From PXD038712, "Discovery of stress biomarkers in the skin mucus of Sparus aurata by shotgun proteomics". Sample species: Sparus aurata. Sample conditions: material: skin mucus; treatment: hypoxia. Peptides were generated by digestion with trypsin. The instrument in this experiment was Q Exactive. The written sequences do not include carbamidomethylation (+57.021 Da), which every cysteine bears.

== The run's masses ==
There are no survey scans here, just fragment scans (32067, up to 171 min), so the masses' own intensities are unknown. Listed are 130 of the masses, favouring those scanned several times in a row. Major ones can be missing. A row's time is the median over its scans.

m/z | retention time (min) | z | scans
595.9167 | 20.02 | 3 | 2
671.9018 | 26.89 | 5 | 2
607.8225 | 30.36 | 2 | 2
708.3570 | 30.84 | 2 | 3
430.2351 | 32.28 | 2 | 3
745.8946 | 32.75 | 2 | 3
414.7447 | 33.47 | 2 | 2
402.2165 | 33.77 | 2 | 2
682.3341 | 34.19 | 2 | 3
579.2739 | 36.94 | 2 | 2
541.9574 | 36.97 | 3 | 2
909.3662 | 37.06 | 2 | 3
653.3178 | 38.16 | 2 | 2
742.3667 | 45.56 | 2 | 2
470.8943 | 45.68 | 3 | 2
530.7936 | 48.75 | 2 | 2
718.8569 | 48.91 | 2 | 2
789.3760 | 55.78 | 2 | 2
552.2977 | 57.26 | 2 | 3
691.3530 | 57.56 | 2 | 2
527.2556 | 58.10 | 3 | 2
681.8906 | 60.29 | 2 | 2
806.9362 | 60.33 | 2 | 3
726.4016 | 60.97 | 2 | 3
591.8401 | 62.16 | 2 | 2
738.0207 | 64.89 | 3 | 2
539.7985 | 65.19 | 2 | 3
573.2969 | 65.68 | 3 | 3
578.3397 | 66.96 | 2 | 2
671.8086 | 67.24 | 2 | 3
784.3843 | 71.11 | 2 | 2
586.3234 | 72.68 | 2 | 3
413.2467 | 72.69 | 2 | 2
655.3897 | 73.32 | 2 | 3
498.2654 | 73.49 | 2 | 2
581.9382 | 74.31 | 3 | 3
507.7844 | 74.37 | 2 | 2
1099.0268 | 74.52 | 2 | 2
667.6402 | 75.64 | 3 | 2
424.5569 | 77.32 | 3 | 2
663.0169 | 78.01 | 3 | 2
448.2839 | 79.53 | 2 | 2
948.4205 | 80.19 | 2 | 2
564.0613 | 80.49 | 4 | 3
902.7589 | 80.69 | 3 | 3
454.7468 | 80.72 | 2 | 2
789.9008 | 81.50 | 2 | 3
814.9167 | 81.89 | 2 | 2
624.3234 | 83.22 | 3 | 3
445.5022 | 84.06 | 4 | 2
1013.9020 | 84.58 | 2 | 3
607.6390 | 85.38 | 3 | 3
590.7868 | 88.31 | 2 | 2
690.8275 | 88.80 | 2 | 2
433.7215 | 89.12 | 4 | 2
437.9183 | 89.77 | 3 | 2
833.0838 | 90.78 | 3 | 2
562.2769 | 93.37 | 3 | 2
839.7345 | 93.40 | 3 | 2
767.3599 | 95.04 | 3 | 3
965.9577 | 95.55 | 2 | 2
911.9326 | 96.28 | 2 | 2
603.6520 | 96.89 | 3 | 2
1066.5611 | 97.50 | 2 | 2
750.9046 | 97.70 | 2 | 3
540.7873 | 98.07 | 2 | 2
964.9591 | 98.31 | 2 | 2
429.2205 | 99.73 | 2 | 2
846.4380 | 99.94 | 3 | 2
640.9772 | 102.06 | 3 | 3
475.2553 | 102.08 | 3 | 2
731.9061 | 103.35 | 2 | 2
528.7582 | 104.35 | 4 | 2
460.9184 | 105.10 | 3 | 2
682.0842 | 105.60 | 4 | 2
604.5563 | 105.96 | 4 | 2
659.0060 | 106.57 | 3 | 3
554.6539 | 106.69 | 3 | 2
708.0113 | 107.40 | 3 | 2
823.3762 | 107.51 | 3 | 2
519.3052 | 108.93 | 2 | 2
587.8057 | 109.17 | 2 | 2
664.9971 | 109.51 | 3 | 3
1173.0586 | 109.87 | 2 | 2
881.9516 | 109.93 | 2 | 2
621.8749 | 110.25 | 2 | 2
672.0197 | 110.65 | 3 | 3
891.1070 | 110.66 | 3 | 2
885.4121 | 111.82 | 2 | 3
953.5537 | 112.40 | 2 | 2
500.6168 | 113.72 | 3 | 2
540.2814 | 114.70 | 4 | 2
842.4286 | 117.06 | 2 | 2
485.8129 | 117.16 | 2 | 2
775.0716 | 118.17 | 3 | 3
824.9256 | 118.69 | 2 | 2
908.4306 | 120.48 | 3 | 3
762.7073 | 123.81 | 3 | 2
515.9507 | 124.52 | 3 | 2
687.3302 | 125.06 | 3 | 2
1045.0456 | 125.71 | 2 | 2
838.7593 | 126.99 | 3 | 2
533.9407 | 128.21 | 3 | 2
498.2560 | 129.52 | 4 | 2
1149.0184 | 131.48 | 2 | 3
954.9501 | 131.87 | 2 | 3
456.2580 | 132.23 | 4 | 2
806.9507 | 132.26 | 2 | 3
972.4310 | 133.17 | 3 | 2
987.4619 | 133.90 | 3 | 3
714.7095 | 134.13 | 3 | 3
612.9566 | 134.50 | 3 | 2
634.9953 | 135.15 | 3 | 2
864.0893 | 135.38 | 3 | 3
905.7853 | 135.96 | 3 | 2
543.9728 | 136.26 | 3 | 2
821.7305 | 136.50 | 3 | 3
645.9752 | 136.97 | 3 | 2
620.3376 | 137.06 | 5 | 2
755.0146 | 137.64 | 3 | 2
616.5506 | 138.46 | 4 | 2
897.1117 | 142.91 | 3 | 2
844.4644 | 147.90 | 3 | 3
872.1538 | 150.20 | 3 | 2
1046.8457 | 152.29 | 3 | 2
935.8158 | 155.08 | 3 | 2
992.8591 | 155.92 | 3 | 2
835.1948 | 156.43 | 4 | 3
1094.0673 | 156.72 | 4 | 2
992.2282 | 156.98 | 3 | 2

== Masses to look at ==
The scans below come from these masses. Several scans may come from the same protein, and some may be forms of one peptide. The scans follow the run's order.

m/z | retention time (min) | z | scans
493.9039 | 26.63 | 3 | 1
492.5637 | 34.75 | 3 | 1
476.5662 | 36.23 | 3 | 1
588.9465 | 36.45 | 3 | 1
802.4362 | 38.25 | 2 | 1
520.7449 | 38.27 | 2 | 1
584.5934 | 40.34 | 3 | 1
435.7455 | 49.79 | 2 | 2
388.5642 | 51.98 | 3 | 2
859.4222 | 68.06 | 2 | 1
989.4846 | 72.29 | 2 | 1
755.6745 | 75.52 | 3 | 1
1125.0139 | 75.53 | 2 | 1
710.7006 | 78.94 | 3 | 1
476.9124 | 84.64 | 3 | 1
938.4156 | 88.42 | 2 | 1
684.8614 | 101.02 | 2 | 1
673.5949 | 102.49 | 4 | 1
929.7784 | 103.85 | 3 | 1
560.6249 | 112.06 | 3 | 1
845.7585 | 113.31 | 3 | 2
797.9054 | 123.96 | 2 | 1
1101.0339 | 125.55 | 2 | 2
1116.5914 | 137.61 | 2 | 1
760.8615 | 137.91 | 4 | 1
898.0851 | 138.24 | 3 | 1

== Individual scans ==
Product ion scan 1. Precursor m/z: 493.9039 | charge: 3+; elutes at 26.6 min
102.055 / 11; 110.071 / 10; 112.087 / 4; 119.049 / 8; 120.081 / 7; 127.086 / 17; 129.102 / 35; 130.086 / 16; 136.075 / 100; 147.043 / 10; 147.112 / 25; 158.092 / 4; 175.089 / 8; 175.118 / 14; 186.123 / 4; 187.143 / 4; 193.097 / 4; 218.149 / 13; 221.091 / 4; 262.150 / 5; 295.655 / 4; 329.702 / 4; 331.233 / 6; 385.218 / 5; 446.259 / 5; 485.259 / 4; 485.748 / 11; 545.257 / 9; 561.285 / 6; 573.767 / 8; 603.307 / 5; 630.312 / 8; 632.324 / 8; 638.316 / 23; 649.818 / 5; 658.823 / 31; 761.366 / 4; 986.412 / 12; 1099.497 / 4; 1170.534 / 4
Assignments: 147.112: y1 +K, 218.149: y2 +A, 331.233: y3 +L, 446.259: y4 +D, 561.285: y5 +D, 632.324: y6 +A, 761.366: y7 +E, 630.312: y12++, 658.823: y13++ +G, 221.091: b2 +YG, 129.102: y1-H2O, 130.086: y1-NH3, 649.818: y13-H2O++, 193.097: a2, 102.055: immonium E, 112.087: immonium R-NH3, 136.075: immonium Y
Shortlist:
- YGSRGPTEADDLAK (confidence 0.90)
Protein: Glucose-6-phosphate 1-dehydrogenase (G6PD, A0A671W2T6)

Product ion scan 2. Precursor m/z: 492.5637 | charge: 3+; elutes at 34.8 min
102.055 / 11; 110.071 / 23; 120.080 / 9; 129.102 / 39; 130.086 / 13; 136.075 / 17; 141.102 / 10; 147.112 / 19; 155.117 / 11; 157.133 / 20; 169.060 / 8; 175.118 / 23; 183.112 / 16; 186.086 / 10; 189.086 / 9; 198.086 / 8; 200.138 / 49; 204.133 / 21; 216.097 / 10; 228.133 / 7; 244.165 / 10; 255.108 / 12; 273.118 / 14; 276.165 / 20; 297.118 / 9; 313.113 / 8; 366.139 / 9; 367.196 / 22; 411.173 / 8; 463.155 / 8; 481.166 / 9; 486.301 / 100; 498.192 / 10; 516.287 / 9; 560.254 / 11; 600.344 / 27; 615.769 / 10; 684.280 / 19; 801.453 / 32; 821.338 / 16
Assignments: 147.112: y1 +K, 204.133: y2 +G, 367.196: y3 +Y, 684.280: y6 +SDD, 821.338: y7 +H, 411.173: y7++, 560.254: y10++ +GQL, 228.133: b2 +NL, 129.102: y1-H2O, 130.086: y1-NH3, 615.769: y11-H2O++, 200.138: a2, 102.055: immonium E, 110.071: immonium H, 136.075: immonium Y
Shortlist:
- NLEGQLHSDDYGK (confidence 0.99)
Protein: Spectrin beta chain (SPTBN2, A0A671YL46)

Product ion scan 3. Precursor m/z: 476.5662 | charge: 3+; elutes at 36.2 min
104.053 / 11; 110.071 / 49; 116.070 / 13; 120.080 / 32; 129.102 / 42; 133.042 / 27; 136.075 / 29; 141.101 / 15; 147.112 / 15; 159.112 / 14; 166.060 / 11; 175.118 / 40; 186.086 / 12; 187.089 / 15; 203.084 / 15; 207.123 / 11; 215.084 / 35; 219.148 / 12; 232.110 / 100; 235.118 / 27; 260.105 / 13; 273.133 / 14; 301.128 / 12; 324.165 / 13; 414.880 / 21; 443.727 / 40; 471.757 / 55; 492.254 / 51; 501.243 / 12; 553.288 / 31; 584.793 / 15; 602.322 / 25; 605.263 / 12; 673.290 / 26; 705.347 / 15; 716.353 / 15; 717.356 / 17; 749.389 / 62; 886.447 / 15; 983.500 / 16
Assignments: 175.118: y1 +R, 602.322: y5, 749.389: y6 +F, 886.447: y7 +H, 443.727: y7++, 983.500: y8 +P, 492.254: y8++, 584.793: y10++ +AN, 260.105: b2 +CV, 133.042: a1, 232.110: a2, 186.086: internal AN, 207.123: internal PH-CO, 235.118: internal PH, 110.071: immonium H, 120.080: immonium F
Shortlist:
- CVANPHFQVAER (confidence 0.99)
Protein: Serine/threonine protein phosphatase 2A regulatory subunit (PPP2R5A, A0A671VE42)

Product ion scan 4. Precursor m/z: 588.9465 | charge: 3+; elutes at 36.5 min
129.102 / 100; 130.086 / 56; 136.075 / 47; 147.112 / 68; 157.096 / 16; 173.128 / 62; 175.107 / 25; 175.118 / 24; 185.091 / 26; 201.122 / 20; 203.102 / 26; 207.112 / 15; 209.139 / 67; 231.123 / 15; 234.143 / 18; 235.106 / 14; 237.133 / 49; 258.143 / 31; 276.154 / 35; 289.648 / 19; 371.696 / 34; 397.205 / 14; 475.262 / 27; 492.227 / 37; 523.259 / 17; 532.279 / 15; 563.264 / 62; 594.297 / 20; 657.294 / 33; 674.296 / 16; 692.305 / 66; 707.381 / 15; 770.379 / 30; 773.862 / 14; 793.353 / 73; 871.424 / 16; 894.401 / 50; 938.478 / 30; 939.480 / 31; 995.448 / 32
Assignments: 147.112: y1 +K, 276.154: y2 +E, 203.102: y3++ +E, 492.227: y4 +S, 563.264: y5 +A, 692.305: y6 +E, 793.353: y7 +T, 894.401: y8 +T, 995.448: y9 +T, 657.294: b5, 770.379: b6 +L, 871.424: b7 +T, 129.102: y1-H2O, 130.086: y1-NH3, 258.143: y2-H2O, 674.296: y6-H2O
Shortlist:
- KHEDFLTTTEASEEK (confidence 0.99)
Protein: Spectrin beta chain (SPTBN2, A0A671YL46)

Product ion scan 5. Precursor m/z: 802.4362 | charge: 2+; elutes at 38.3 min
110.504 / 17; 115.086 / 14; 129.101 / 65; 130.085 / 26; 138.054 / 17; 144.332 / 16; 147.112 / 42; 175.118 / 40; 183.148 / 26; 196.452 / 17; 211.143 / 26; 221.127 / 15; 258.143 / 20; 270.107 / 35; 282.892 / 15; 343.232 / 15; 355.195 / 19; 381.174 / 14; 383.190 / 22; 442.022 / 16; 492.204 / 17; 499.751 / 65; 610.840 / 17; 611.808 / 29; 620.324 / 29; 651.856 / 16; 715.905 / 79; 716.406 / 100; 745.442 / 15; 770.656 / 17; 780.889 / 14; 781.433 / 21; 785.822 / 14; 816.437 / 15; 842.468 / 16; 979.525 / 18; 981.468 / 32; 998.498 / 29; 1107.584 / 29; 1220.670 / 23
Assignments: 147.112: y1 +K, 842.468: y7, 979.525: y8 +H, 1107.584: y9 +Q, 1220.670: y10 +I, 610.840: y10++, 715.905: y12++ +PI, 270.107: b3 +GDP, 383.190: b4 +I, 129.101: y1-H2O, 130.085: y1-NH3, 258.143: y2-H2O, 355.195: a4, 745.442: internal PIIQHR, 716.406: y12++ iso1
Shortlist:
- GDPIIQHRPALEEK with an M+1 precursor (confidence 0.90)
Protein: Signal transducer and activator of transcription (STAT3, A0A671XUB0)

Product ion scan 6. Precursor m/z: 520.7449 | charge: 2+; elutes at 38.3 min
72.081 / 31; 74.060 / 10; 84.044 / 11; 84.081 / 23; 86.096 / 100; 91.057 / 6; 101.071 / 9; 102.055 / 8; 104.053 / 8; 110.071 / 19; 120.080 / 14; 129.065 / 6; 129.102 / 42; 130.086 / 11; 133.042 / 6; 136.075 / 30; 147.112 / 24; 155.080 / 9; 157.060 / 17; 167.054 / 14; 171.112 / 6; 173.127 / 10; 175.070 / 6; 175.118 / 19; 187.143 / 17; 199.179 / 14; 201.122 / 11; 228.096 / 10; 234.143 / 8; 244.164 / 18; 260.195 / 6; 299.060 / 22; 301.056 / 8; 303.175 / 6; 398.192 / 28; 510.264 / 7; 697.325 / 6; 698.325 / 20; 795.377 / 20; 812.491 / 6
Assignments: 175.118: y1 +R, 510.264: y4 +STF, 698.325: y6 +GM, 795.377: y7 +P, 398.192: y7++, 175.070: b2 +SS, 157.060: b2-H2O, 228.096: b3-H2O, 74.060: immonium T, 104.053: immonium M, 120.080: immonium F
Shortlist:
- SSAPGMSTFR (confidence 0.99)
Protein: Ubiquitin carboxyl-terminal hydrolase 24 (usp24, A0A671UTA1)

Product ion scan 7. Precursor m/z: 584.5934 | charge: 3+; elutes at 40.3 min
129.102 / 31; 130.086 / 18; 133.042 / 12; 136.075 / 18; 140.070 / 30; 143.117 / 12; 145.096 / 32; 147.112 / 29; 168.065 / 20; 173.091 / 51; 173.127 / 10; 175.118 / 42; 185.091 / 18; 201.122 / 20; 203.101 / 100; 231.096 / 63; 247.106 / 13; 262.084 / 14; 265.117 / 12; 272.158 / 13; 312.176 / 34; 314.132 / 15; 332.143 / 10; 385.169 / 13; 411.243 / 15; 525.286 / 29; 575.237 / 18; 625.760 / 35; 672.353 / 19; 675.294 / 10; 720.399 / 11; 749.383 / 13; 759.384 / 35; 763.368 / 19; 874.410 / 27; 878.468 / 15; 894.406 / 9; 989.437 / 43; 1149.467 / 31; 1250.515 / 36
Assignments: 175.118: y1 +R, 312.176: y2 +H, 411.243: y3 +V, 525.286: y4 +N, 672.353: y5 +F, 759.384: y6 +S, 874.410: y7 +D, 989.437: y8 +D, 1149.467: y9 +C, 575.237: y9++, 1250.515: y10 +T, 625.760: y10++, 675.294: y11++ +V, 231.096: b2 +TE, 332.143: b3 +T, 314.132: b3-H2O, 385.169: b4-H2O, 203.101: a2, 145.096: internal TA-CO, 173.091: internal TA, 173.127: internal VT-CO, 201.122: internal VT, 262.084: internal TC, 272.158: internal TAV, 133.042: immonium C(cam)
Shortlist:
- TETAVTCDDSFNVHR (confidence 0.99)
Protein: SUEL-type lectin domain-containing protein (LOC115584335, A0A671TZP2)

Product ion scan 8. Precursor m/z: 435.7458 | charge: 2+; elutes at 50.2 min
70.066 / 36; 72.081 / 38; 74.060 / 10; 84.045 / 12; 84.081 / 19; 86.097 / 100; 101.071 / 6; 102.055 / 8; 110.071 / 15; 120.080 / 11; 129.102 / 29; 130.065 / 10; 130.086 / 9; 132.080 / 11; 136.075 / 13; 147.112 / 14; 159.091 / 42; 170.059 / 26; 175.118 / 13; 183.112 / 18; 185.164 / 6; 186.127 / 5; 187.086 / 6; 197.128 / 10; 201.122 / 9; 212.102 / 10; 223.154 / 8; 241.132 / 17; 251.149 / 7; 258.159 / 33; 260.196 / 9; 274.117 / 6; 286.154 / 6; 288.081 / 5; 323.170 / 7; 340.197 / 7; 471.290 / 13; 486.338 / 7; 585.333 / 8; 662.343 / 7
Assignments: 260.196: y2 +KL, 471.290: y4 +PN, 585.333: y5 +N, 286.154: b2 +WV, 258.159: a2, 212.102: internal NP, 340.197: internal PNK, 70.066: immonium P, 72.081: immonium V, 84.081: immonium K-NH3, 86.097: immonium L/I, 159.091: immonium W
Shortlist:
- WVNPNKL (confidence 0.95)
Protein: Glucose-6-phosphate 1-dehydrogenase (G6PD, A0A671W2T6)

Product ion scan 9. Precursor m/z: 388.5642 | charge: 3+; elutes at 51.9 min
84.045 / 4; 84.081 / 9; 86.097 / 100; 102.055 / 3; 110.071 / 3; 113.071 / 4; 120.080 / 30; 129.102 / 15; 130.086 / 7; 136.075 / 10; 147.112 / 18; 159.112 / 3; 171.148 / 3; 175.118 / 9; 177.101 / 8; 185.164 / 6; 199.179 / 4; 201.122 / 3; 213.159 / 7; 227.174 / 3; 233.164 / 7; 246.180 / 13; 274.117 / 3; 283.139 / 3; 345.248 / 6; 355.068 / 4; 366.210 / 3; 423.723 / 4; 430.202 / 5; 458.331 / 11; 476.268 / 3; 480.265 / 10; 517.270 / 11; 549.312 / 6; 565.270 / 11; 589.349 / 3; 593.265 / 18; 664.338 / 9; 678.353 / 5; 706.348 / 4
Assignments: 147.112: y1 +K, 246.180: y2 +V, 345.248: y3 +V, 458.331: y4 +L, 430.202: b4, 593.265: b5 +Y, 706.348: b6 +I, 129.102: y1-H2O, 130.086: y1-NH3, 102.055: a1, 565.270: a5, 678.353: a6, 185.164: internal LV-CO, 199.179: internal IL-CO, 213.159: internal LV, 227.174: internal IL, 84.045: immonium E-H2O, 84.081: immonium K-NH3, 86.097: immonium L/I, 136.075: immonium Y
Shortlist:
- ERGSYILVVK (confidence 0.99)
Protein: Filamin B (FLNB, A0A671XU40)

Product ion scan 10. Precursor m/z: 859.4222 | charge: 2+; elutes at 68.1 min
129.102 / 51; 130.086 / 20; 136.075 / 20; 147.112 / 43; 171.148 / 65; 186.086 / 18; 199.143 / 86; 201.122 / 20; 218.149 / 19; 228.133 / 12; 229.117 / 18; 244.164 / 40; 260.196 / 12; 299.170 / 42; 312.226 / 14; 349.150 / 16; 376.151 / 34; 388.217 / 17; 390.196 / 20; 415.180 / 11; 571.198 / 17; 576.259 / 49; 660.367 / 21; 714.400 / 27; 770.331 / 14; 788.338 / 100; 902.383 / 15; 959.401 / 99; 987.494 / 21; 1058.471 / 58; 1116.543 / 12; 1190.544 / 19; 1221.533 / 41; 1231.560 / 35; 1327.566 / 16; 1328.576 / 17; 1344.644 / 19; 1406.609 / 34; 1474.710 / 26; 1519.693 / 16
Assignments: 147.112: y1 +K, 218.149: y2 +A, 390.196: y4 +GD, 576.259: y6 +GE, 788.338: y8 +PD, 902.383: y9 +N, 959.401: y10 +G, 1058.471: y11 +V, 1221.533: y12 +Y, 1406.609: y14 +GQ, 1519.693: y15 +L, 199.143: b2 +VV, 312.226: b3 +L, 660.367: b6 +GQY, 129.102: y1-H2O, 130.086: y1-NH3, 201.122: y2-NH3, 770.331: y8-H2O, 171.148: a2, 186.086: internal GQ, 299.170: internal LGQ, 349.150: internal GQY, 571.198: internal PDGEGD, 136.075: immonium Y
Shortlist:
- VVLGQYVGNPDGEGDAK (confidence 0.99)
Protein: Glucose-6-phosphate 1-dehydrogenase (G6PD, A0A671W2T6)

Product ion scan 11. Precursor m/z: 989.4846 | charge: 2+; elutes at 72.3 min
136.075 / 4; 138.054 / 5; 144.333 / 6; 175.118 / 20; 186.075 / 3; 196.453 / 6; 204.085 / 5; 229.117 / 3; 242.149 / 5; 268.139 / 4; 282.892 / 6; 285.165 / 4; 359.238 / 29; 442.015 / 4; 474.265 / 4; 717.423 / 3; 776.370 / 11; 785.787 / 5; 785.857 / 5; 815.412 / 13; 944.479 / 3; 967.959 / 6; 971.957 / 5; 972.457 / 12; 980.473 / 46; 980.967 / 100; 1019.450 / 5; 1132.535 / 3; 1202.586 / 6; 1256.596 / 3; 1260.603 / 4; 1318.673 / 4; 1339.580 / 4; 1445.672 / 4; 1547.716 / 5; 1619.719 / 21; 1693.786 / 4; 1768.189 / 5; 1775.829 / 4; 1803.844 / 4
Assignments: 175.118: y1 +R, 359.238: y3 +LA, 474.265: y4 +D, 776.370: y7 +AAC, 1019.450: y9 +NE, 1132.535: y10 +I, 1260.603: y11 +Q, 1445.672: y13 +GQ, 1693.786: y15 +FT, 285.165: b2 +QR, 1202.586: b10, 1619.719: b14, 1803.844: b16 +LA, 268.139: b2-NH3, 1256.596: b11-NH3, 1775.829: a16, 980.473: p-H2O++, 980.967: p-NH3++, 229.117: internal DL, 242.149: internal QI
Shortlist:
- QRFTGQQINEAACDLAR (confidence 0.99)
Protein: Betaine-homocysteine methyltransferase (LOC115592654, A0A671VFF0)

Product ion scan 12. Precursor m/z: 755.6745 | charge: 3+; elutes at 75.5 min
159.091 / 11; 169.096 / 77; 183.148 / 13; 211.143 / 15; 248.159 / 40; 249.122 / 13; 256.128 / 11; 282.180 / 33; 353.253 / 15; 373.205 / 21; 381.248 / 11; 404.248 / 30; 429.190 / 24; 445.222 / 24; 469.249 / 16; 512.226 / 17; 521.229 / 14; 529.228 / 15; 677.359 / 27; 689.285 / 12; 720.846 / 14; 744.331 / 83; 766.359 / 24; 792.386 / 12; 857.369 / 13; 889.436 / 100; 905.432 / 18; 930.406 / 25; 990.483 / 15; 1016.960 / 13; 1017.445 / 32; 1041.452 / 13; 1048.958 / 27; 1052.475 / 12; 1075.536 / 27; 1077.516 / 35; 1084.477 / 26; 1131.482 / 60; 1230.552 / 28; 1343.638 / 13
Assignments: 248.159: y2 +TK, 404.248: y4 +GV, 677.359: y6 +SW, 792.386: y7 +D, 889.436: y8 +P, 445.222: y8++, 990.483: y9 +T, 1077.516: y10 +S, 1048.958: y19++, 1084.477: y20++ +A, 169.096: b2 +PA, 256.128: b3 +S, 469.249: b5 +GR, 857.369: b8 +PMC, 429.190: b8++, 1041.452: b10 +PS, 521.229: b10++, 1016.960: y19-CH4SO++, 1052.475: y20-CH4SO++, 512.226: b10-H2O++, 159.091: immonium W
Shortlist:
- PASGRPMCPSM[Oxidation]STPDSWGVTK (confidence 0.98)
Protein: Betaine-homocysteine methyltransferase (LOC115592654, A0A671VFF0)

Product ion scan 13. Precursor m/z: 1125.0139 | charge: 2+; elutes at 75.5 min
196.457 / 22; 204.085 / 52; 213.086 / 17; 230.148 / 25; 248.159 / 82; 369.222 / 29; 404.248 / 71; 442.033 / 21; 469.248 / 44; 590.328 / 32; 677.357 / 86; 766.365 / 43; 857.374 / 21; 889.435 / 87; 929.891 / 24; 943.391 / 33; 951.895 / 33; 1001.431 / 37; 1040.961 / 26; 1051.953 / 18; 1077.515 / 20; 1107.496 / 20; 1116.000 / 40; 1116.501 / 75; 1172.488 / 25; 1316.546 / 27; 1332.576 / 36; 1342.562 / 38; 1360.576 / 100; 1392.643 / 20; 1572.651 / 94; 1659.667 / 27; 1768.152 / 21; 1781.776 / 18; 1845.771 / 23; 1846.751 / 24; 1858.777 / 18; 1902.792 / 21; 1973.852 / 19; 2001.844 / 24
Against scan 12, this peptide measures about 15.99 Da lighter. The peaks in common include that scan's b5, b8, y2, y4, y6, y8 and y10. Shifted by that mass, divided by the ion's charge: that scan's y19++ to 1040.961.
Assignments: 248.159: y2 +TK, 404.248: y4 +GV, 590.328: y5 +W, 677.357: y6 +S, 889.435: y8 +PD, 1077.515: y10 +ST, 1392.643: y13 +PSM, 1040.961: y19++, 469.248: b5, 857.374: b8 +PMC, 1172.488: b11 +PSM, 1360.576: b13 +ST, 1572.651: b15 +PD, 1659.667: b16 +S, 1845.771: b17 +W, 1902.792: b18 +G, 951.895: b18++, 2001.844: b19 +V, 1001.431: b19++, 1051.953: b20++ +T, 230.148: y2-H2O, 1342.562: b13-H2O, 943.391: b18-NH3++, 1332.576: a13, 1973.852: a19, 1116.000: p-H2O++, 1116.501: p-NH3++, 213.086: internal PD
Shortlist:
- PASGRPMCPSMSTPDSWGVTK (confidence 0.99)
Protein: Betaine-homocysteine methyltransferase (LOC115592654, A0A671VFF0)

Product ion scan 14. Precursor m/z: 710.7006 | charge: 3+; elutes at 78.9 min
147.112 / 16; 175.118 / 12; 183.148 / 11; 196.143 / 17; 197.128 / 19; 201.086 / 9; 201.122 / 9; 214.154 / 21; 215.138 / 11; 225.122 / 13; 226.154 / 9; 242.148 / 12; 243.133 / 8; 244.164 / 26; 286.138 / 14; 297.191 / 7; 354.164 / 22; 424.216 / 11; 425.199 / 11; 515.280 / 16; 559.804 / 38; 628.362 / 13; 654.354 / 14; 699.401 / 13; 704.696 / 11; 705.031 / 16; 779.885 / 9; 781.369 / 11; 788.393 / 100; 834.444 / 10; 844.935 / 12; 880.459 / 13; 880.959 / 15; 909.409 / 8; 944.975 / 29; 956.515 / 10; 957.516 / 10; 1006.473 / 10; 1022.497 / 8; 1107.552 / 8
Assignments: 175.118: y1 +R, 834.444: y7, 559.804: y9++ +QR, 788.393: y14++, 844.935: y15++ +L, 880.459: y16++ +A, 944.975: y17++ +E, 242.148: b2 +QI, 779.885: y14-NH3++, 225.122: b2-NH3, 354.164: b3-NH3, 424.216: b4-H2O, 425.199: b4-NH3, 214.154: a2, 704.696: p-H2O+++, 705.031: p-NH3+++, 201.086: internal EA, 201.122: internal LS, 215.138: internal IE-CO, 243.133: internal IE, 880.959: y16++ iso1
Shortlist:
- QIEALPASSDQRPSFQLSR (confidence 0.90)
Protein: ERO1-like protein alpha (ERO1A, A0A671VV98)

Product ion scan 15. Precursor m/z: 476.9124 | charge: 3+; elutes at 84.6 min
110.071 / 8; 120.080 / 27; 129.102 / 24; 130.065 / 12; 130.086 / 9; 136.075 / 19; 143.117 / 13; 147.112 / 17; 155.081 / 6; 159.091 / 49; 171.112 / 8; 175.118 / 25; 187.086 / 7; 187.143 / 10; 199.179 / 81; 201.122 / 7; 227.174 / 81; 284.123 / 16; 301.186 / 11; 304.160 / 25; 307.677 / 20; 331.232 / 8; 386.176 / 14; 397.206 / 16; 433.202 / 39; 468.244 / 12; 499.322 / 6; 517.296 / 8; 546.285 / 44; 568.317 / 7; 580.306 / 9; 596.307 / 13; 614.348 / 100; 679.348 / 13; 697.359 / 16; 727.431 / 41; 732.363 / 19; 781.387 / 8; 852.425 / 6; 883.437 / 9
Assignments: 175.118: y1 +R, 304.160: y2 +E, 433.202: y3 +E, 546.285: y4 +I, 732.363: y5 +W, 386.176: b3 +DNR, 596.307: b5 +PL, 697.359: b6 +T, 883.437: b7 +W, 679.348: b6-H2O, 568.317: a5, 159.091: immonium W
Shortlist:
- DNRPLTWIEER (confidence 0.99)
Protein: Biliverdin reductase A (blvra, A0A671UCA6)

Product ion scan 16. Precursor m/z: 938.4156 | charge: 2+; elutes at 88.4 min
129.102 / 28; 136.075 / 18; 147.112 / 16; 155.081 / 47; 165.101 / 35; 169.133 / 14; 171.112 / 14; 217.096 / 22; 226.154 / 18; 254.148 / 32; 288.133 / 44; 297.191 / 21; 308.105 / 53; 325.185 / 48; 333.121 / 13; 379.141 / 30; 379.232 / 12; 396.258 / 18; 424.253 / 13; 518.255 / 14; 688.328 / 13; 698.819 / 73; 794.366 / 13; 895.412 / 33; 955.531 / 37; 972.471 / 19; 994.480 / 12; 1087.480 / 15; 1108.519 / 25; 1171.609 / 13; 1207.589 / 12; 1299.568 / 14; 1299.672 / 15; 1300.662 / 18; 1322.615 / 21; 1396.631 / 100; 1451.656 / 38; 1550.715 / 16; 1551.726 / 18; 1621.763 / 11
Assignments: 147.112: y1 +K, 688.328: y5, 972.471: y8 +GNL, 1299.568: y11 +PDD, 1396.631: y12 +P, 698.819: y12++, 308.105: b2 +FC, 379.141: b3 +A, 129.102: y1-H2O, 1550.715: y14-H2O, 333.121: internal CAT, 136.075: immonium Y, 1551.726: y14-H2O iso1
Shortlist:
- FCATPPDDGNLSQYYK (confidence 0.90)
Protein: Sorbitol dehydrogenase (SORD, A0A671VAM2)

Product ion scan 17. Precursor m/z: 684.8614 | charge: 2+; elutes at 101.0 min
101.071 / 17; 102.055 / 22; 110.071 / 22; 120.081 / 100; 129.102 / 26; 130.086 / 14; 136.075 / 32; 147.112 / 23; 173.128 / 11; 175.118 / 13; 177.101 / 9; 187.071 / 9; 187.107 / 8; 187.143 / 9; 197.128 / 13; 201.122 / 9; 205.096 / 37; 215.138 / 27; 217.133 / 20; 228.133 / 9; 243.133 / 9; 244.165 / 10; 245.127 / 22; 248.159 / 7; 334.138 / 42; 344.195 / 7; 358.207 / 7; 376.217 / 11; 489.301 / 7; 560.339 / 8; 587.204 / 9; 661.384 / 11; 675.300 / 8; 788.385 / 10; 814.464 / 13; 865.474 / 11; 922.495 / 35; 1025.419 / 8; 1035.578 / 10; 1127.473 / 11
Assignments: 147.112: y1 +K, 248.159: y2 +T, 376.217: y3 +Q, 489.301: y4 +I, 560.339: y5 +A, 661.384: y6 +T, 865.474: y8 +GF, 922.495: y9 +G, 1035.578: y10 +L, 205.096: b2 +FG, 334.138: b3 +E, 129.102: y1-H2O, 130.086: y1-NH3, 358.207: y3-H2O, 177.101: a2, 187.071: internal GE, 215.138: internal EL-CO, 228.133: internal LGG, 243.133: internal EL, 101.071: immonium Q, 102.055: immonium E, 120.081: immonium F
Shortlist:
- FGELGGFTAIQTK (confidence 0.99)
Protein: Ubiquitin carboxyl-terminal hydrolase 24 (usp24, A0A671UTA1)

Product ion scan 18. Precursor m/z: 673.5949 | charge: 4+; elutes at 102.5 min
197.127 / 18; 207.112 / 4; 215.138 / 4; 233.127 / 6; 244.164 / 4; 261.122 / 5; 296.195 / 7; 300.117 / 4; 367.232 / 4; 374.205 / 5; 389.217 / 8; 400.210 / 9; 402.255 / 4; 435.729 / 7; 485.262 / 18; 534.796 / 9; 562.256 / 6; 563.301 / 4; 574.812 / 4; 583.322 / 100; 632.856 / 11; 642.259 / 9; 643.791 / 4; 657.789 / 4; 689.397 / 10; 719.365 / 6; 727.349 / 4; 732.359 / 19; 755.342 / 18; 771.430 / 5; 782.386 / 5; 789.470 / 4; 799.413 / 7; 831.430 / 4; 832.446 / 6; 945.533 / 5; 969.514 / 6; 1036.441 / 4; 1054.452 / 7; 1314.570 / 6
Assignments: 402.255: y3 +ARR, 799.413: y7, 400.210: y7++, 435.729: y8++ +A, 969.514: y9 +V, 485.262: y9++, 534.796: y10++ +V, 583.322: y11++ +P, 389.217: y11+++, 632.856: y12++ +V, 689.397: y13++ +L, 642.259: b5, 755.342: b6 +I, 1054.452: b9 +PDS, 1314.570: b11 +PY, 657.789: b11++, 782.386: y7-NH3, 574.812: y11-NH3++, 1036.441: b9-H2O, 727.349: a6, 197.127: internal VP, 233.127: internal PY-CO, 261.122: internal PY, 296.195: internal VPV, 300.117: internal PDS, 367.232: internal PVVA, 374.205: internal PYL
Shortlist:
- FNDQHIPDSPYLVPVVAPANDARR (confidence 0.90)
Protein: Filamin B (FLNB, A0A671XU40)

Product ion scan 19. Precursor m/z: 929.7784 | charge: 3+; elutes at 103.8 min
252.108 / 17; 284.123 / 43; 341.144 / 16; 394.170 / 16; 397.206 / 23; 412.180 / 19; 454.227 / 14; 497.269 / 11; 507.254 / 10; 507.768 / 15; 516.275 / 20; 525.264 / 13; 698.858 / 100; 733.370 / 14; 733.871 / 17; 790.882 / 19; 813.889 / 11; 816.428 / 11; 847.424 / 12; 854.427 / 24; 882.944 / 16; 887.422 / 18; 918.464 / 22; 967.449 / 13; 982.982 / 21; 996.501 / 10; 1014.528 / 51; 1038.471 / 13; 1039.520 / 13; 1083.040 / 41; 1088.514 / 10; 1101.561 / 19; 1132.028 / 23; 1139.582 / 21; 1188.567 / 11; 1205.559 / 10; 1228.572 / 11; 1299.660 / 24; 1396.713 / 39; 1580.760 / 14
Assignments: 1205.559: y10, 1038.471: y19++
Shortlist:
- LEPSATLPSRGGAESEPETMEGLLCR (confidence 0.60)
Protein: Spectrin beta chain (SPTBN2, A0A671YL46), if the peptide is right

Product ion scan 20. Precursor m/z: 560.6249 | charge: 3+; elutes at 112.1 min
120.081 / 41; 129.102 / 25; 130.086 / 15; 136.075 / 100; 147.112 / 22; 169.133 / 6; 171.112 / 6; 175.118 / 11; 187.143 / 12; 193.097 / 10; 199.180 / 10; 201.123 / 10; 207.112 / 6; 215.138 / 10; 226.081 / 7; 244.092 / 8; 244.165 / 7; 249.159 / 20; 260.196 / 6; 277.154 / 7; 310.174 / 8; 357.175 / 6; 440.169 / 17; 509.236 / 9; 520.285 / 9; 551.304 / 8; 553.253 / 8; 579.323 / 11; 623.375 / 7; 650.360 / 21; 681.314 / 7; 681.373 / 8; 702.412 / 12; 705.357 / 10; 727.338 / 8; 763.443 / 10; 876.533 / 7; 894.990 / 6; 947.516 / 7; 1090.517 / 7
Assignments: 147.112: y1 +K, 260.196: y2 +L, 187.143: y3++ +L, 623.375: y5 +SY, 440.169: b4, 553.253: b5 +L, 681.314: b6 +Q, 129.102: y1-H2O, 130.086: y1-NH3, 136.075: immonium Y
Shortlist:
- HMGNLQYNVSYLLK (confidence 0.99)
Protein: Filamin B (FLNB, A0A671XU40)

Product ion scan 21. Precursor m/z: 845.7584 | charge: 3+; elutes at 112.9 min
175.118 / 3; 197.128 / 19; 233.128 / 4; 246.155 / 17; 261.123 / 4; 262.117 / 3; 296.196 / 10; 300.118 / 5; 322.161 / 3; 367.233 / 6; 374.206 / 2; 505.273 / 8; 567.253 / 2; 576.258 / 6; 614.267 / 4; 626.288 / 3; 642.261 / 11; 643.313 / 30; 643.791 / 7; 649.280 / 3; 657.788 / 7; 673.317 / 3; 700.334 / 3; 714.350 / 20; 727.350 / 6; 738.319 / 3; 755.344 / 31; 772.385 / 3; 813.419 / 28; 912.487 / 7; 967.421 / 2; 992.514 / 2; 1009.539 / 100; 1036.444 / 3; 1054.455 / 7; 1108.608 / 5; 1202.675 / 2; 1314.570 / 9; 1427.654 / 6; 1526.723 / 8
Against scan 18, this peptide measures about 156.10 Da lighter. The peaks in common include that scan's b5, b6, b9, b11 and b11++. Moved by the same mass, divided by the ion's charge: that scan's y3 to 246.155 (y2 here), y7 to 643.313 (y6 here), y7++ to 322.161 (y6++ here), y9 to 813.419 (y8 here), y11++ to 505.273 (y10++ here).
Assignments: 175.118: y1 +R, 246.155: y2 +A, 643.313: y6, 322.161: y6++, 714.350: y7 +A, 813.419: y8 +V, 912.487: y9 +V, 1009.539: y10 +P, 505.273: y10++, 1108.608: y11 +V, 262.117: b2 +FN, 642.261: b5 +DQH, 755.344: b6 +I, 967.421: b8 +PD, 1054.455: b9 +S, 576.258: b10++ +P, 1314.570: b11 +Y, 657.788: b11++, 1427.654: b12 +L, 1526.723: b13 +V, 626.288: y6-NH3, 992.514: y10-NH3, 738.319: b6-NH3, 1036.444: b9-H2O, 567.253: b10-H2O++, 649.280: b11-NH3++, 614.267: a5, 727.350: a6, 197.128: internal VP, 233.128: internal PY-CO, 261.123: internal PY, 296.196: internal VPV, 300.118: internal PDS, 367.233: internal PVVA, 374.206: internal PYL, 673.317: internal PDSPYL
Shortlist:
- FNDQHIPDSPYLVPVVAPANDAR (confidence 0.99)
Protein: Filamin B (FLNB, A0A671XU40)

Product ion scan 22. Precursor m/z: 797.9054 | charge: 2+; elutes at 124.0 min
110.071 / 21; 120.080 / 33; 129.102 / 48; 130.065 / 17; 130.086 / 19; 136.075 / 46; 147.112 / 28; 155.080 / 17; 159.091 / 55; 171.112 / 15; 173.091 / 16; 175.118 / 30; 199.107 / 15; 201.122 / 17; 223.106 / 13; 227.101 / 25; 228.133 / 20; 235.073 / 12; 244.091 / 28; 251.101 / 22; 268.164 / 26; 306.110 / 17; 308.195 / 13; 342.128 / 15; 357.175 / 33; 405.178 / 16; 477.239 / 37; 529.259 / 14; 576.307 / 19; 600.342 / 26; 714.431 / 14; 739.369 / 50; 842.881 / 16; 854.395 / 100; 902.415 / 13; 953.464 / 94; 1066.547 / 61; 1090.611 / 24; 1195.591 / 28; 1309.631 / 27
Assignments: 175.118: y1 +R, 477.239: y4 +STN, 576.307: y5 +V, 739.369: y6 +Y, 854.395: y7 +D, 953.464: y8 +V, 1066.547: y9 +L, 1195.591: y10 +E, 1309.631: y11 +N, 173.091: b2 +AT, 529.259: b5 +LNE, 155.080: b2-H2O, 268.164: b3-H2O, 228.133: internal LN, 244.091: internal NE, 357.175: internal LNE, 136.075: immonium Y
Shortlist:
- ATLNELVDYVSTNR (confidence 0.99)
Protein: Serine/threonine protein phosphatase 2A regulatory subunit (PPP2R5A, A0A671VE42)

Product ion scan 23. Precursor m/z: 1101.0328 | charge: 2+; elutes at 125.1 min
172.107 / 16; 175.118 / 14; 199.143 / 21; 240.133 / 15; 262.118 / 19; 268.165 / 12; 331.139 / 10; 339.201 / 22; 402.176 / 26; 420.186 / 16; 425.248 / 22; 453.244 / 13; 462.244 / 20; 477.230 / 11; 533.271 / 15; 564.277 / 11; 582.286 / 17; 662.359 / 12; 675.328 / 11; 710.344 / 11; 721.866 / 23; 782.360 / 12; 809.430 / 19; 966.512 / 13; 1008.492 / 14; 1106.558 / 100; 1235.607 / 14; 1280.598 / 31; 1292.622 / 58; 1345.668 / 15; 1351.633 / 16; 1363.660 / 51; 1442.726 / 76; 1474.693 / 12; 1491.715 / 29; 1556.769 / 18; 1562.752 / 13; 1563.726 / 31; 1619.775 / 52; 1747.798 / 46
Assignments: 175.118: y1 +R, 462.244: y3 +WT, 662.359: y5 +SI, 809.430: y6 +F, 1106.558: y9 +PAE, 1235.607: y10 +E, 1292.622: y11 +G, 1363.660: y12 +A, 1491.715: y13 +Q, 1562.752: y14 +A, 1619.775: y15 +G, 1008.492: y19++, 453.244: b6, 582.286: b7 +E, 710.344: b9 +GA, 1474.693: y13-NH3, 564.277: b7-H2O, 425.248: a6, 268.165: internal PGL, 477.230: internal EFSI
Shortlist:
- AGGPGLEGAQAGEPAEFSIWTR (confidence 0.99)
Protein: Filamin B (FLNB, A0A671XU40)

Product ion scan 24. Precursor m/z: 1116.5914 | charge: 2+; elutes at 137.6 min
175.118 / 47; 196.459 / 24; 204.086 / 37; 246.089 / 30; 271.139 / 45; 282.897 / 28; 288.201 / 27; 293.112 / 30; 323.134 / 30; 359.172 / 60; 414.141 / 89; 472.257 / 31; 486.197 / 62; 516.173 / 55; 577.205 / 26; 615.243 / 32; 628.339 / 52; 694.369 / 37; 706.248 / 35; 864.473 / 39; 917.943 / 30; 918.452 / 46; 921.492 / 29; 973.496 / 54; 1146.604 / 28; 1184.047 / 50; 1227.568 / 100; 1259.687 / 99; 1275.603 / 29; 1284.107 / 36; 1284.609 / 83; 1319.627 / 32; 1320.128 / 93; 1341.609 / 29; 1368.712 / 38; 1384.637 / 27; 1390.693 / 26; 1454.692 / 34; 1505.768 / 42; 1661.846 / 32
Assignments: 973.496: y8, 1368.712: y12, 1505.768: y13 +H, 1661.846: y15 +GV, 246.089: b2 +NM, 359.172: b3 +L, 472.257: b4 +L, 628.339: b6 +VG, 864.473: b8 +VH, 921.492: b9 +G, 1146.604: b11 +PQ, 1259.687: b12 +I, 516.173: internal PCEE, 615.243: internal PCEEV
Shortlist:
- NMLLVGVHGPQIPCEEVLVK (confidence 0.90)
Protein: Filamin B (FLNB, A0A671XU40)

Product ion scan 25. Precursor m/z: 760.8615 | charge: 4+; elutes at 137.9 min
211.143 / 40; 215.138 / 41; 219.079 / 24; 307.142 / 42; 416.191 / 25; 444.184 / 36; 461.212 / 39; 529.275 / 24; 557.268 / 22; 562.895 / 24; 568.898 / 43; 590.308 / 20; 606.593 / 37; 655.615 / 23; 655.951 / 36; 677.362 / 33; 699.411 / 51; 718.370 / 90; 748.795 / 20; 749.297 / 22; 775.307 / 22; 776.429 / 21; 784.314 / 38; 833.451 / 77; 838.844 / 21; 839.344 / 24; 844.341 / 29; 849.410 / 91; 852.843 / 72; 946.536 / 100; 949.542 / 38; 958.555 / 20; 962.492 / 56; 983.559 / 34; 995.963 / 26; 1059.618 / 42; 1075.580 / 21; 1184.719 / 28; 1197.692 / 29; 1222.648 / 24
Assignments: 590.308: y6, 718.370: y8 +GA, 849.410: y9 +M, 962.492: y10 +I, 1075.580: y11 +I, 1222.648: y12 +F, 748.795: b12++, 784.314: b13++ +A, 852.843: b14++ +H, 568.898: b14+++, 606.593: b15+++ +I, 655.615: b16+++ +F, 775.307: b13-H2O++, 215.138: a2, 655.951: b16+++ iso1, 749.297: b12++ iso1
Shortlist:
- ELHEDEEFHQSDAHIFIIMGASGDLAK with an M+1 precursor (confidence 0.90)
Protein: Glucose-6-phosphate 1-dehydrogenase (G6PD, A0A671W2T6)

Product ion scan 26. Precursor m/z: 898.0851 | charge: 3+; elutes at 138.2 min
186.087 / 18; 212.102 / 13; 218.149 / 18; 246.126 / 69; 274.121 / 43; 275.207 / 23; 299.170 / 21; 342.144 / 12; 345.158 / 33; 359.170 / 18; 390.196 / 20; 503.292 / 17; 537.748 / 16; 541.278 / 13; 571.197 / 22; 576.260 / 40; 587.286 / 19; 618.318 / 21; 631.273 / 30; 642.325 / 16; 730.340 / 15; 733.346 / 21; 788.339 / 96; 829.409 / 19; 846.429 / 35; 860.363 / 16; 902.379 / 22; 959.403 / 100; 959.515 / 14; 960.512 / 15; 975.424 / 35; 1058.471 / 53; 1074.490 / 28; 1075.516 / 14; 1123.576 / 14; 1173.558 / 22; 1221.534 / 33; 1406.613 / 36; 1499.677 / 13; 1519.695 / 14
Relative to scan 10, this peptide measures about 974.40 Da heavier. The peaks in common include scan 10's y6, y8, y9, y10, y11, y12, y14 and y15. Moved by the same mass: scan 10's b2 to 1173.558 (b11 here).
Assignments: 218.149: y2 +AK, 390.196: y4 +GD, 576.260: y6 +GE, 788.339: y8 +PD, 902.379: y9 +N, 959.403: y10 +G, 1058.471: y11 +V, 1221.534: y12 +Y, 1406.613: y14 +GQ, 1519.695: y15 +L, 274.121: b2 +CI, 345.158: b3 +A, 541.278: b5 +PV, 642.325: b6 +T, 975.424: b9 +MSD, 1074.490: b10 +V, 1173.558: b11 +V, 246.126: a2, 186.087: internal GQ, 212.102: internal NP, 299.170: internal LGQ, 571.197: internal PDGEGD, 631.273: internal PVTMSD
Shortlist:
- CIAPVTMSDVVLGQYVGNPDGEGDAK (confidence 0.90)
Protein: Glucose-6-phosphate 1-dehydrogenase (G6PD, A0A671W2T6)

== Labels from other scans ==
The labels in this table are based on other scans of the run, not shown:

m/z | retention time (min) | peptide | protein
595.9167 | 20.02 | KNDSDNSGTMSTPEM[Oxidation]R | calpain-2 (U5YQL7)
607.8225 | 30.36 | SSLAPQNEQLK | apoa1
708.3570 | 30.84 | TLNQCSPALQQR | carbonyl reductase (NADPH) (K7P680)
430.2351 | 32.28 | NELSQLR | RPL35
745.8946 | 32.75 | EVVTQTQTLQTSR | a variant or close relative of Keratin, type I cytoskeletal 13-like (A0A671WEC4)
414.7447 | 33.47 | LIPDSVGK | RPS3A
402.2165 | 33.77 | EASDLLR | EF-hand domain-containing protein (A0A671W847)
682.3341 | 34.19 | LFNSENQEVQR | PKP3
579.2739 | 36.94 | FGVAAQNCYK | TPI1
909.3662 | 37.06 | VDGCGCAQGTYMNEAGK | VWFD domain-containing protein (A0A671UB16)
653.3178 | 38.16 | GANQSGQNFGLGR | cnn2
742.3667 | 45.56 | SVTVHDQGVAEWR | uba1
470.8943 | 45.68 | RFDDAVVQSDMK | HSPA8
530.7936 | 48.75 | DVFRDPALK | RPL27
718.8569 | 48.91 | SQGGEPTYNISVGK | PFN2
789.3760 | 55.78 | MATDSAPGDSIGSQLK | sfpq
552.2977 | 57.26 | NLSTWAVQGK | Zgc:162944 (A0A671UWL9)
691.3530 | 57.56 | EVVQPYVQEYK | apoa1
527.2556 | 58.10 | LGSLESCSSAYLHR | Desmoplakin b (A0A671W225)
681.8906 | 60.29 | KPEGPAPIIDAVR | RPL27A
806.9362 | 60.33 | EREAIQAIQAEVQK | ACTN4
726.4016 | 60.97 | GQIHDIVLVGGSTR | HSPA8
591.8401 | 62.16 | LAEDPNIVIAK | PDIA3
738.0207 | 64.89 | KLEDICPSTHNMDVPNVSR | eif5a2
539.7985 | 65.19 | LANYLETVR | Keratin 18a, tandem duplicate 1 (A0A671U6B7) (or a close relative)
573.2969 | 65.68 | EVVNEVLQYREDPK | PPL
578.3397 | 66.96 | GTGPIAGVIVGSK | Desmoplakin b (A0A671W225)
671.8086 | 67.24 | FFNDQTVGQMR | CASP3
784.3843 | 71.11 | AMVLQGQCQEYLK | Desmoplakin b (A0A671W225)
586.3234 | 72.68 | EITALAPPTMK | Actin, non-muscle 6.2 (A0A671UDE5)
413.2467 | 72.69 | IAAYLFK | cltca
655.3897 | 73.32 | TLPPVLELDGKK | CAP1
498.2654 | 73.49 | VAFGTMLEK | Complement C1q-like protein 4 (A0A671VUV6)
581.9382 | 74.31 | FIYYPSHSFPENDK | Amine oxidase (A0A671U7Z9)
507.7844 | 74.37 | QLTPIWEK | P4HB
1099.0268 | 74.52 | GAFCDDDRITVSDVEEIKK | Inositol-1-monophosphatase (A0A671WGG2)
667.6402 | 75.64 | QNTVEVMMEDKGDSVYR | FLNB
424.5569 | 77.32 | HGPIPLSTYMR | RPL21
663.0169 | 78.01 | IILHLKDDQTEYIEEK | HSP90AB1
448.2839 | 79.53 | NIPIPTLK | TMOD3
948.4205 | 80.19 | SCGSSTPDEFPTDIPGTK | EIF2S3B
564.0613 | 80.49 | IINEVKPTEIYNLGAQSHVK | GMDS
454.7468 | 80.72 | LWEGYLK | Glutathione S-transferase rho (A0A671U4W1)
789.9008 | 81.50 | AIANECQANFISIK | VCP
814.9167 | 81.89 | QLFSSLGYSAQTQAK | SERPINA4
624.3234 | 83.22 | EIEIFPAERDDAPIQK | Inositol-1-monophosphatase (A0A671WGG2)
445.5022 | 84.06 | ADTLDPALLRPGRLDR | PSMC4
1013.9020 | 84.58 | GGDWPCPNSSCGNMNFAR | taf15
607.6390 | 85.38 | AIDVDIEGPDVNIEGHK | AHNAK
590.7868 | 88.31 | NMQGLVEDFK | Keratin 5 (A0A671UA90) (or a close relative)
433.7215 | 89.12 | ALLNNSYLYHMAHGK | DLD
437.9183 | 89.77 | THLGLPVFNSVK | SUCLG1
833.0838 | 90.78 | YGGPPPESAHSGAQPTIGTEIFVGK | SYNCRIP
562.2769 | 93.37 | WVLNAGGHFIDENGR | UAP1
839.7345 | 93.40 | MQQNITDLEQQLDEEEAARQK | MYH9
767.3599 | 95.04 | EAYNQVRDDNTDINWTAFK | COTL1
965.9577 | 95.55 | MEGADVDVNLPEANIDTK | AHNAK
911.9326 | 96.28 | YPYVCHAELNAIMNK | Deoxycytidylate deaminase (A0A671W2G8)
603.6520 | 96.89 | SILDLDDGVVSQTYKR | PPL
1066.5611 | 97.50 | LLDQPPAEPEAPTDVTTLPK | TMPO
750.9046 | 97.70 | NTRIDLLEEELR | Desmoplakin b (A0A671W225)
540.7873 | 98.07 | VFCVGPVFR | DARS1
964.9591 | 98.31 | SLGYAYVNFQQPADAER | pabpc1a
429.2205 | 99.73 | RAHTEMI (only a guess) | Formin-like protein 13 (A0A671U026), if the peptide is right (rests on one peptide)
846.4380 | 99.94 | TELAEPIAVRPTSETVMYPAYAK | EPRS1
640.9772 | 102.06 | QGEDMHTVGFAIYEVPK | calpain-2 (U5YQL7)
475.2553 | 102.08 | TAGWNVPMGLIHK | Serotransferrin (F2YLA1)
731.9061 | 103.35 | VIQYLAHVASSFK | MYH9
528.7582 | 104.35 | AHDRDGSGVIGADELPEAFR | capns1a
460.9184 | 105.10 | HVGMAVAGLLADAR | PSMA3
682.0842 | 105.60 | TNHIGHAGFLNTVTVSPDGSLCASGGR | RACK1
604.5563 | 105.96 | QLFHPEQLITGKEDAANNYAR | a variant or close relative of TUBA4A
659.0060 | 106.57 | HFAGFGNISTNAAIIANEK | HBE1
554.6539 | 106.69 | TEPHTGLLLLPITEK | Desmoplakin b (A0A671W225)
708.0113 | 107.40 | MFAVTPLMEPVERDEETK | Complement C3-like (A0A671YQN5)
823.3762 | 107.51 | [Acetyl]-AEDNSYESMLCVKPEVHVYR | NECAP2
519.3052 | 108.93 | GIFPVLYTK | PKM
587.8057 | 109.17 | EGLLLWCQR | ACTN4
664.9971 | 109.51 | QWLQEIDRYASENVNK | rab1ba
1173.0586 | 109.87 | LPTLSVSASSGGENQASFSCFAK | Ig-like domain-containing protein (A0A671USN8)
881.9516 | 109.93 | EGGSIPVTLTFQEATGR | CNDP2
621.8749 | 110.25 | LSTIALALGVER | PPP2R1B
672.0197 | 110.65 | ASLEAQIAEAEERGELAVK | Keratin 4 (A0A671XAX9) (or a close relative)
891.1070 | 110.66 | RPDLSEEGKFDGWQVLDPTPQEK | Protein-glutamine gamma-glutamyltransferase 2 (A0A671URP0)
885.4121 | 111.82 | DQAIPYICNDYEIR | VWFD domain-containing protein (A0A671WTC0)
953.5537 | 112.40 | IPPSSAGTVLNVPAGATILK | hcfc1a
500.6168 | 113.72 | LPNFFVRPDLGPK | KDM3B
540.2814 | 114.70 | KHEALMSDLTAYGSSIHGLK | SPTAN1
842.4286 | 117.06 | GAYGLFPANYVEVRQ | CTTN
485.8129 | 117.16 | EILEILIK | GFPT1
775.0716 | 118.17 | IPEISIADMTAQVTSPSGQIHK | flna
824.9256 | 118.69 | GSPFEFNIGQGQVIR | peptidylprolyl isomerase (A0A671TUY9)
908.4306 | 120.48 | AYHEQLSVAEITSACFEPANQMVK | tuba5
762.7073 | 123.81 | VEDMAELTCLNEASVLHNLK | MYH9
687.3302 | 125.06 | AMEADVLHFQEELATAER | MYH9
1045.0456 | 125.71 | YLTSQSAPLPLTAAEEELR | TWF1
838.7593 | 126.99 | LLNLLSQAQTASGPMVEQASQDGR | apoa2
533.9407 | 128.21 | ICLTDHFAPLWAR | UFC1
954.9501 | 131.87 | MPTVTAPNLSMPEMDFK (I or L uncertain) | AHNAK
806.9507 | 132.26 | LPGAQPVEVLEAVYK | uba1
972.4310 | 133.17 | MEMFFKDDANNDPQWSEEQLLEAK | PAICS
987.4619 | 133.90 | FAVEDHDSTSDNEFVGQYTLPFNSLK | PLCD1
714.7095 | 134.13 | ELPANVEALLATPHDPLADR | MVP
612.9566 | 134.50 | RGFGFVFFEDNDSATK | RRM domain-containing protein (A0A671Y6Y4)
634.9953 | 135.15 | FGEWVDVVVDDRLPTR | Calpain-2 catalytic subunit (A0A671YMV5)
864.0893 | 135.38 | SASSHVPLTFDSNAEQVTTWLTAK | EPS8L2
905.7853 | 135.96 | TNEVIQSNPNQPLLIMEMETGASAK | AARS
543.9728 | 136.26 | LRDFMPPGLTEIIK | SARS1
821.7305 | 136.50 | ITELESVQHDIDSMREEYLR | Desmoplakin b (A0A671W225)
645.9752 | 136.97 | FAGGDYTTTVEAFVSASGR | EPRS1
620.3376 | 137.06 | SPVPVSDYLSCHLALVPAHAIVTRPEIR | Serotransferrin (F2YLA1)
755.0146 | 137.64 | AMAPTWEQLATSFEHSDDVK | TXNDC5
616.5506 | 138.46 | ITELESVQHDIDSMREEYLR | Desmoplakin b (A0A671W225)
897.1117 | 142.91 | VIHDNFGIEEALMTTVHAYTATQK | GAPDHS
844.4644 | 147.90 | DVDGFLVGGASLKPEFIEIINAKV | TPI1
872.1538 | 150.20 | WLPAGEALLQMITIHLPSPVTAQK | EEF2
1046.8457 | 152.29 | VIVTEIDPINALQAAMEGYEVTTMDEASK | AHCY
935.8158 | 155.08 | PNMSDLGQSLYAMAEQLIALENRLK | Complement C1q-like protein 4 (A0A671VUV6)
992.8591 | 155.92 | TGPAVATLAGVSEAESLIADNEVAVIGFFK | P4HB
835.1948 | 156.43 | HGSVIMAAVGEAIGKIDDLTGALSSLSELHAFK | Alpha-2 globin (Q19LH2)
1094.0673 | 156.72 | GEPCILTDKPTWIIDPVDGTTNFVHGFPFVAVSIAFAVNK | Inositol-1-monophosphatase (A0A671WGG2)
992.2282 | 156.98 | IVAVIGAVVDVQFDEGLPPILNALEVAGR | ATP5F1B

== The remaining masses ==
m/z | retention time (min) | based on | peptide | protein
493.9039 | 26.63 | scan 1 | YGSRGPTEADDLAK | G6PD
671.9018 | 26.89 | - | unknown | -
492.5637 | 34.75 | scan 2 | NLEGQLHSDDYGK | SPTBN2
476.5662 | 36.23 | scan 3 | CVANPHFQVAER | PPP2R5A
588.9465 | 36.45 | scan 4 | KHEDFLTTTEASEEK | SPTBN2
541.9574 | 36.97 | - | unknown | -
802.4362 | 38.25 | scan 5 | GDPIIQHRPALEEK with an M+1 precursor | STAT3
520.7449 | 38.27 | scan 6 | SSAPGMSTFR | usp24
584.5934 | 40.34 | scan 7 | TETAVTCDDSFNVHR | SUEL-type lectin domain-containing protein (A0A671TZP2)
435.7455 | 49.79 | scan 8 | WVNPNKL | G6PD
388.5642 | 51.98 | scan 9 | ERGSYILVVK | FLNB
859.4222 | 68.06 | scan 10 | VVLGQYVGNPDGEGDAK | G6PD
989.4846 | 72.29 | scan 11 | QRFTGQQINEAACDLAR | Betaine-homocysteine methyltransferase (A0A671VFF0)
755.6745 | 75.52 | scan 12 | PASGRPMCPSM[Oxidation]STPDSWGVTK | Betaine-homocysteine methyltransferase (A0A671VFF0)
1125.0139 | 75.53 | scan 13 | PASGRPMCPSMSTPDSWGVTK | Betaine-homocysteine methyltransferase (A0A671VFF0)
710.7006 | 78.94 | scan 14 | QIEALPASSDQRPSFQLSR | ERO1A
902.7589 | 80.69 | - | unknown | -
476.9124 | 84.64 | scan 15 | DNRPLTWIEER | blvra
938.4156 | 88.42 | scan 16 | FCATPPDDGNLSQYYK | SORD
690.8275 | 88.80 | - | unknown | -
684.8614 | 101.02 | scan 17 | FGELGGFTAIQTK | usp24
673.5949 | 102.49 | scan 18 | FNDQHIPDSPYLVPVVAPANDARR | FLNB
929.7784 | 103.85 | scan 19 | LEPSATLPSRGGAESEPETMEGLLCR (uncertain) | SPTBN2, if the peptide is right
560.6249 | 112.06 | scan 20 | HMGNLQYNVSYLLK | FLNB
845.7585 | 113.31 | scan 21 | FNDQHIPDSPYLVPVVAPANDAR | FLNB
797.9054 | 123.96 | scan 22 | ATLNELVDYVSTNR | PPP2R5A
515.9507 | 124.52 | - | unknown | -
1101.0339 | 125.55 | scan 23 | AGGPGLEGAQAGEPAEFSIWTR | FLNB
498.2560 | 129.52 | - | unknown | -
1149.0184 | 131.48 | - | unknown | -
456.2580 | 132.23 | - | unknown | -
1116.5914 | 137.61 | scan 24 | NMLLVGVHGPQIPCEEVLVK | FLNB
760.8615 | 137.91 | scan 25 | ELHEDEEFHQSDAHIFIIMGASGDLAK with an M+1 precursor | G6PD
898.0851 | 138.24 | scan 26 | CIAPVTMSDVVLGQYVGNPDGEGDAK | G6PD

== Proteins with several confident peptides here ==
- Scans 1, 8, 10, 25 and 26: 5 peptides of Glucose-6-phosphate 1-dehydrogenase (G6PD, A0A671W2T6). These scans cover residues 44-70, 321-346, 511-524 and 536-542 of its 542 residues.
- Scans 2 and 4: 2 peptides of Spectrin beta chain (SPTBN2, A0A671YL46). These scans cover residues 1213-1227 and 1401-1413 of its 2377 residues. Scan 19 may belong here too.
- Scans 3 and 22: 2 peptides of Serine/threonine protein phosphatase 2A regulatory subunit (PPP2R5A, A0A671VE42). These scans cover residues 88-101 and 348-359 of its 521 residues.
- Scans 6 and 17: 2 peptides of Ubiquitin carboxyl-terminal hydrolase 24 (usp24, A0A671UTA1). These scans cover residues 275-287 and 1168-1177 of its 2616 residues.
- Scans 9, 18, 20, 21, 23 and 24: 6 peptides of Filamin B (FLNB, A0A671XU40). These scans cover residues 2199-2220, 2267-2290 and 2546-2589 of its 2605 residues.
- Scans 11, 12 and 13: 2 peptides of Betaine-homocysteine methyltransferase (LOC115592654, A0A671VFF0). These scans cover residues 127-143 and 392-412 of its 440 residues.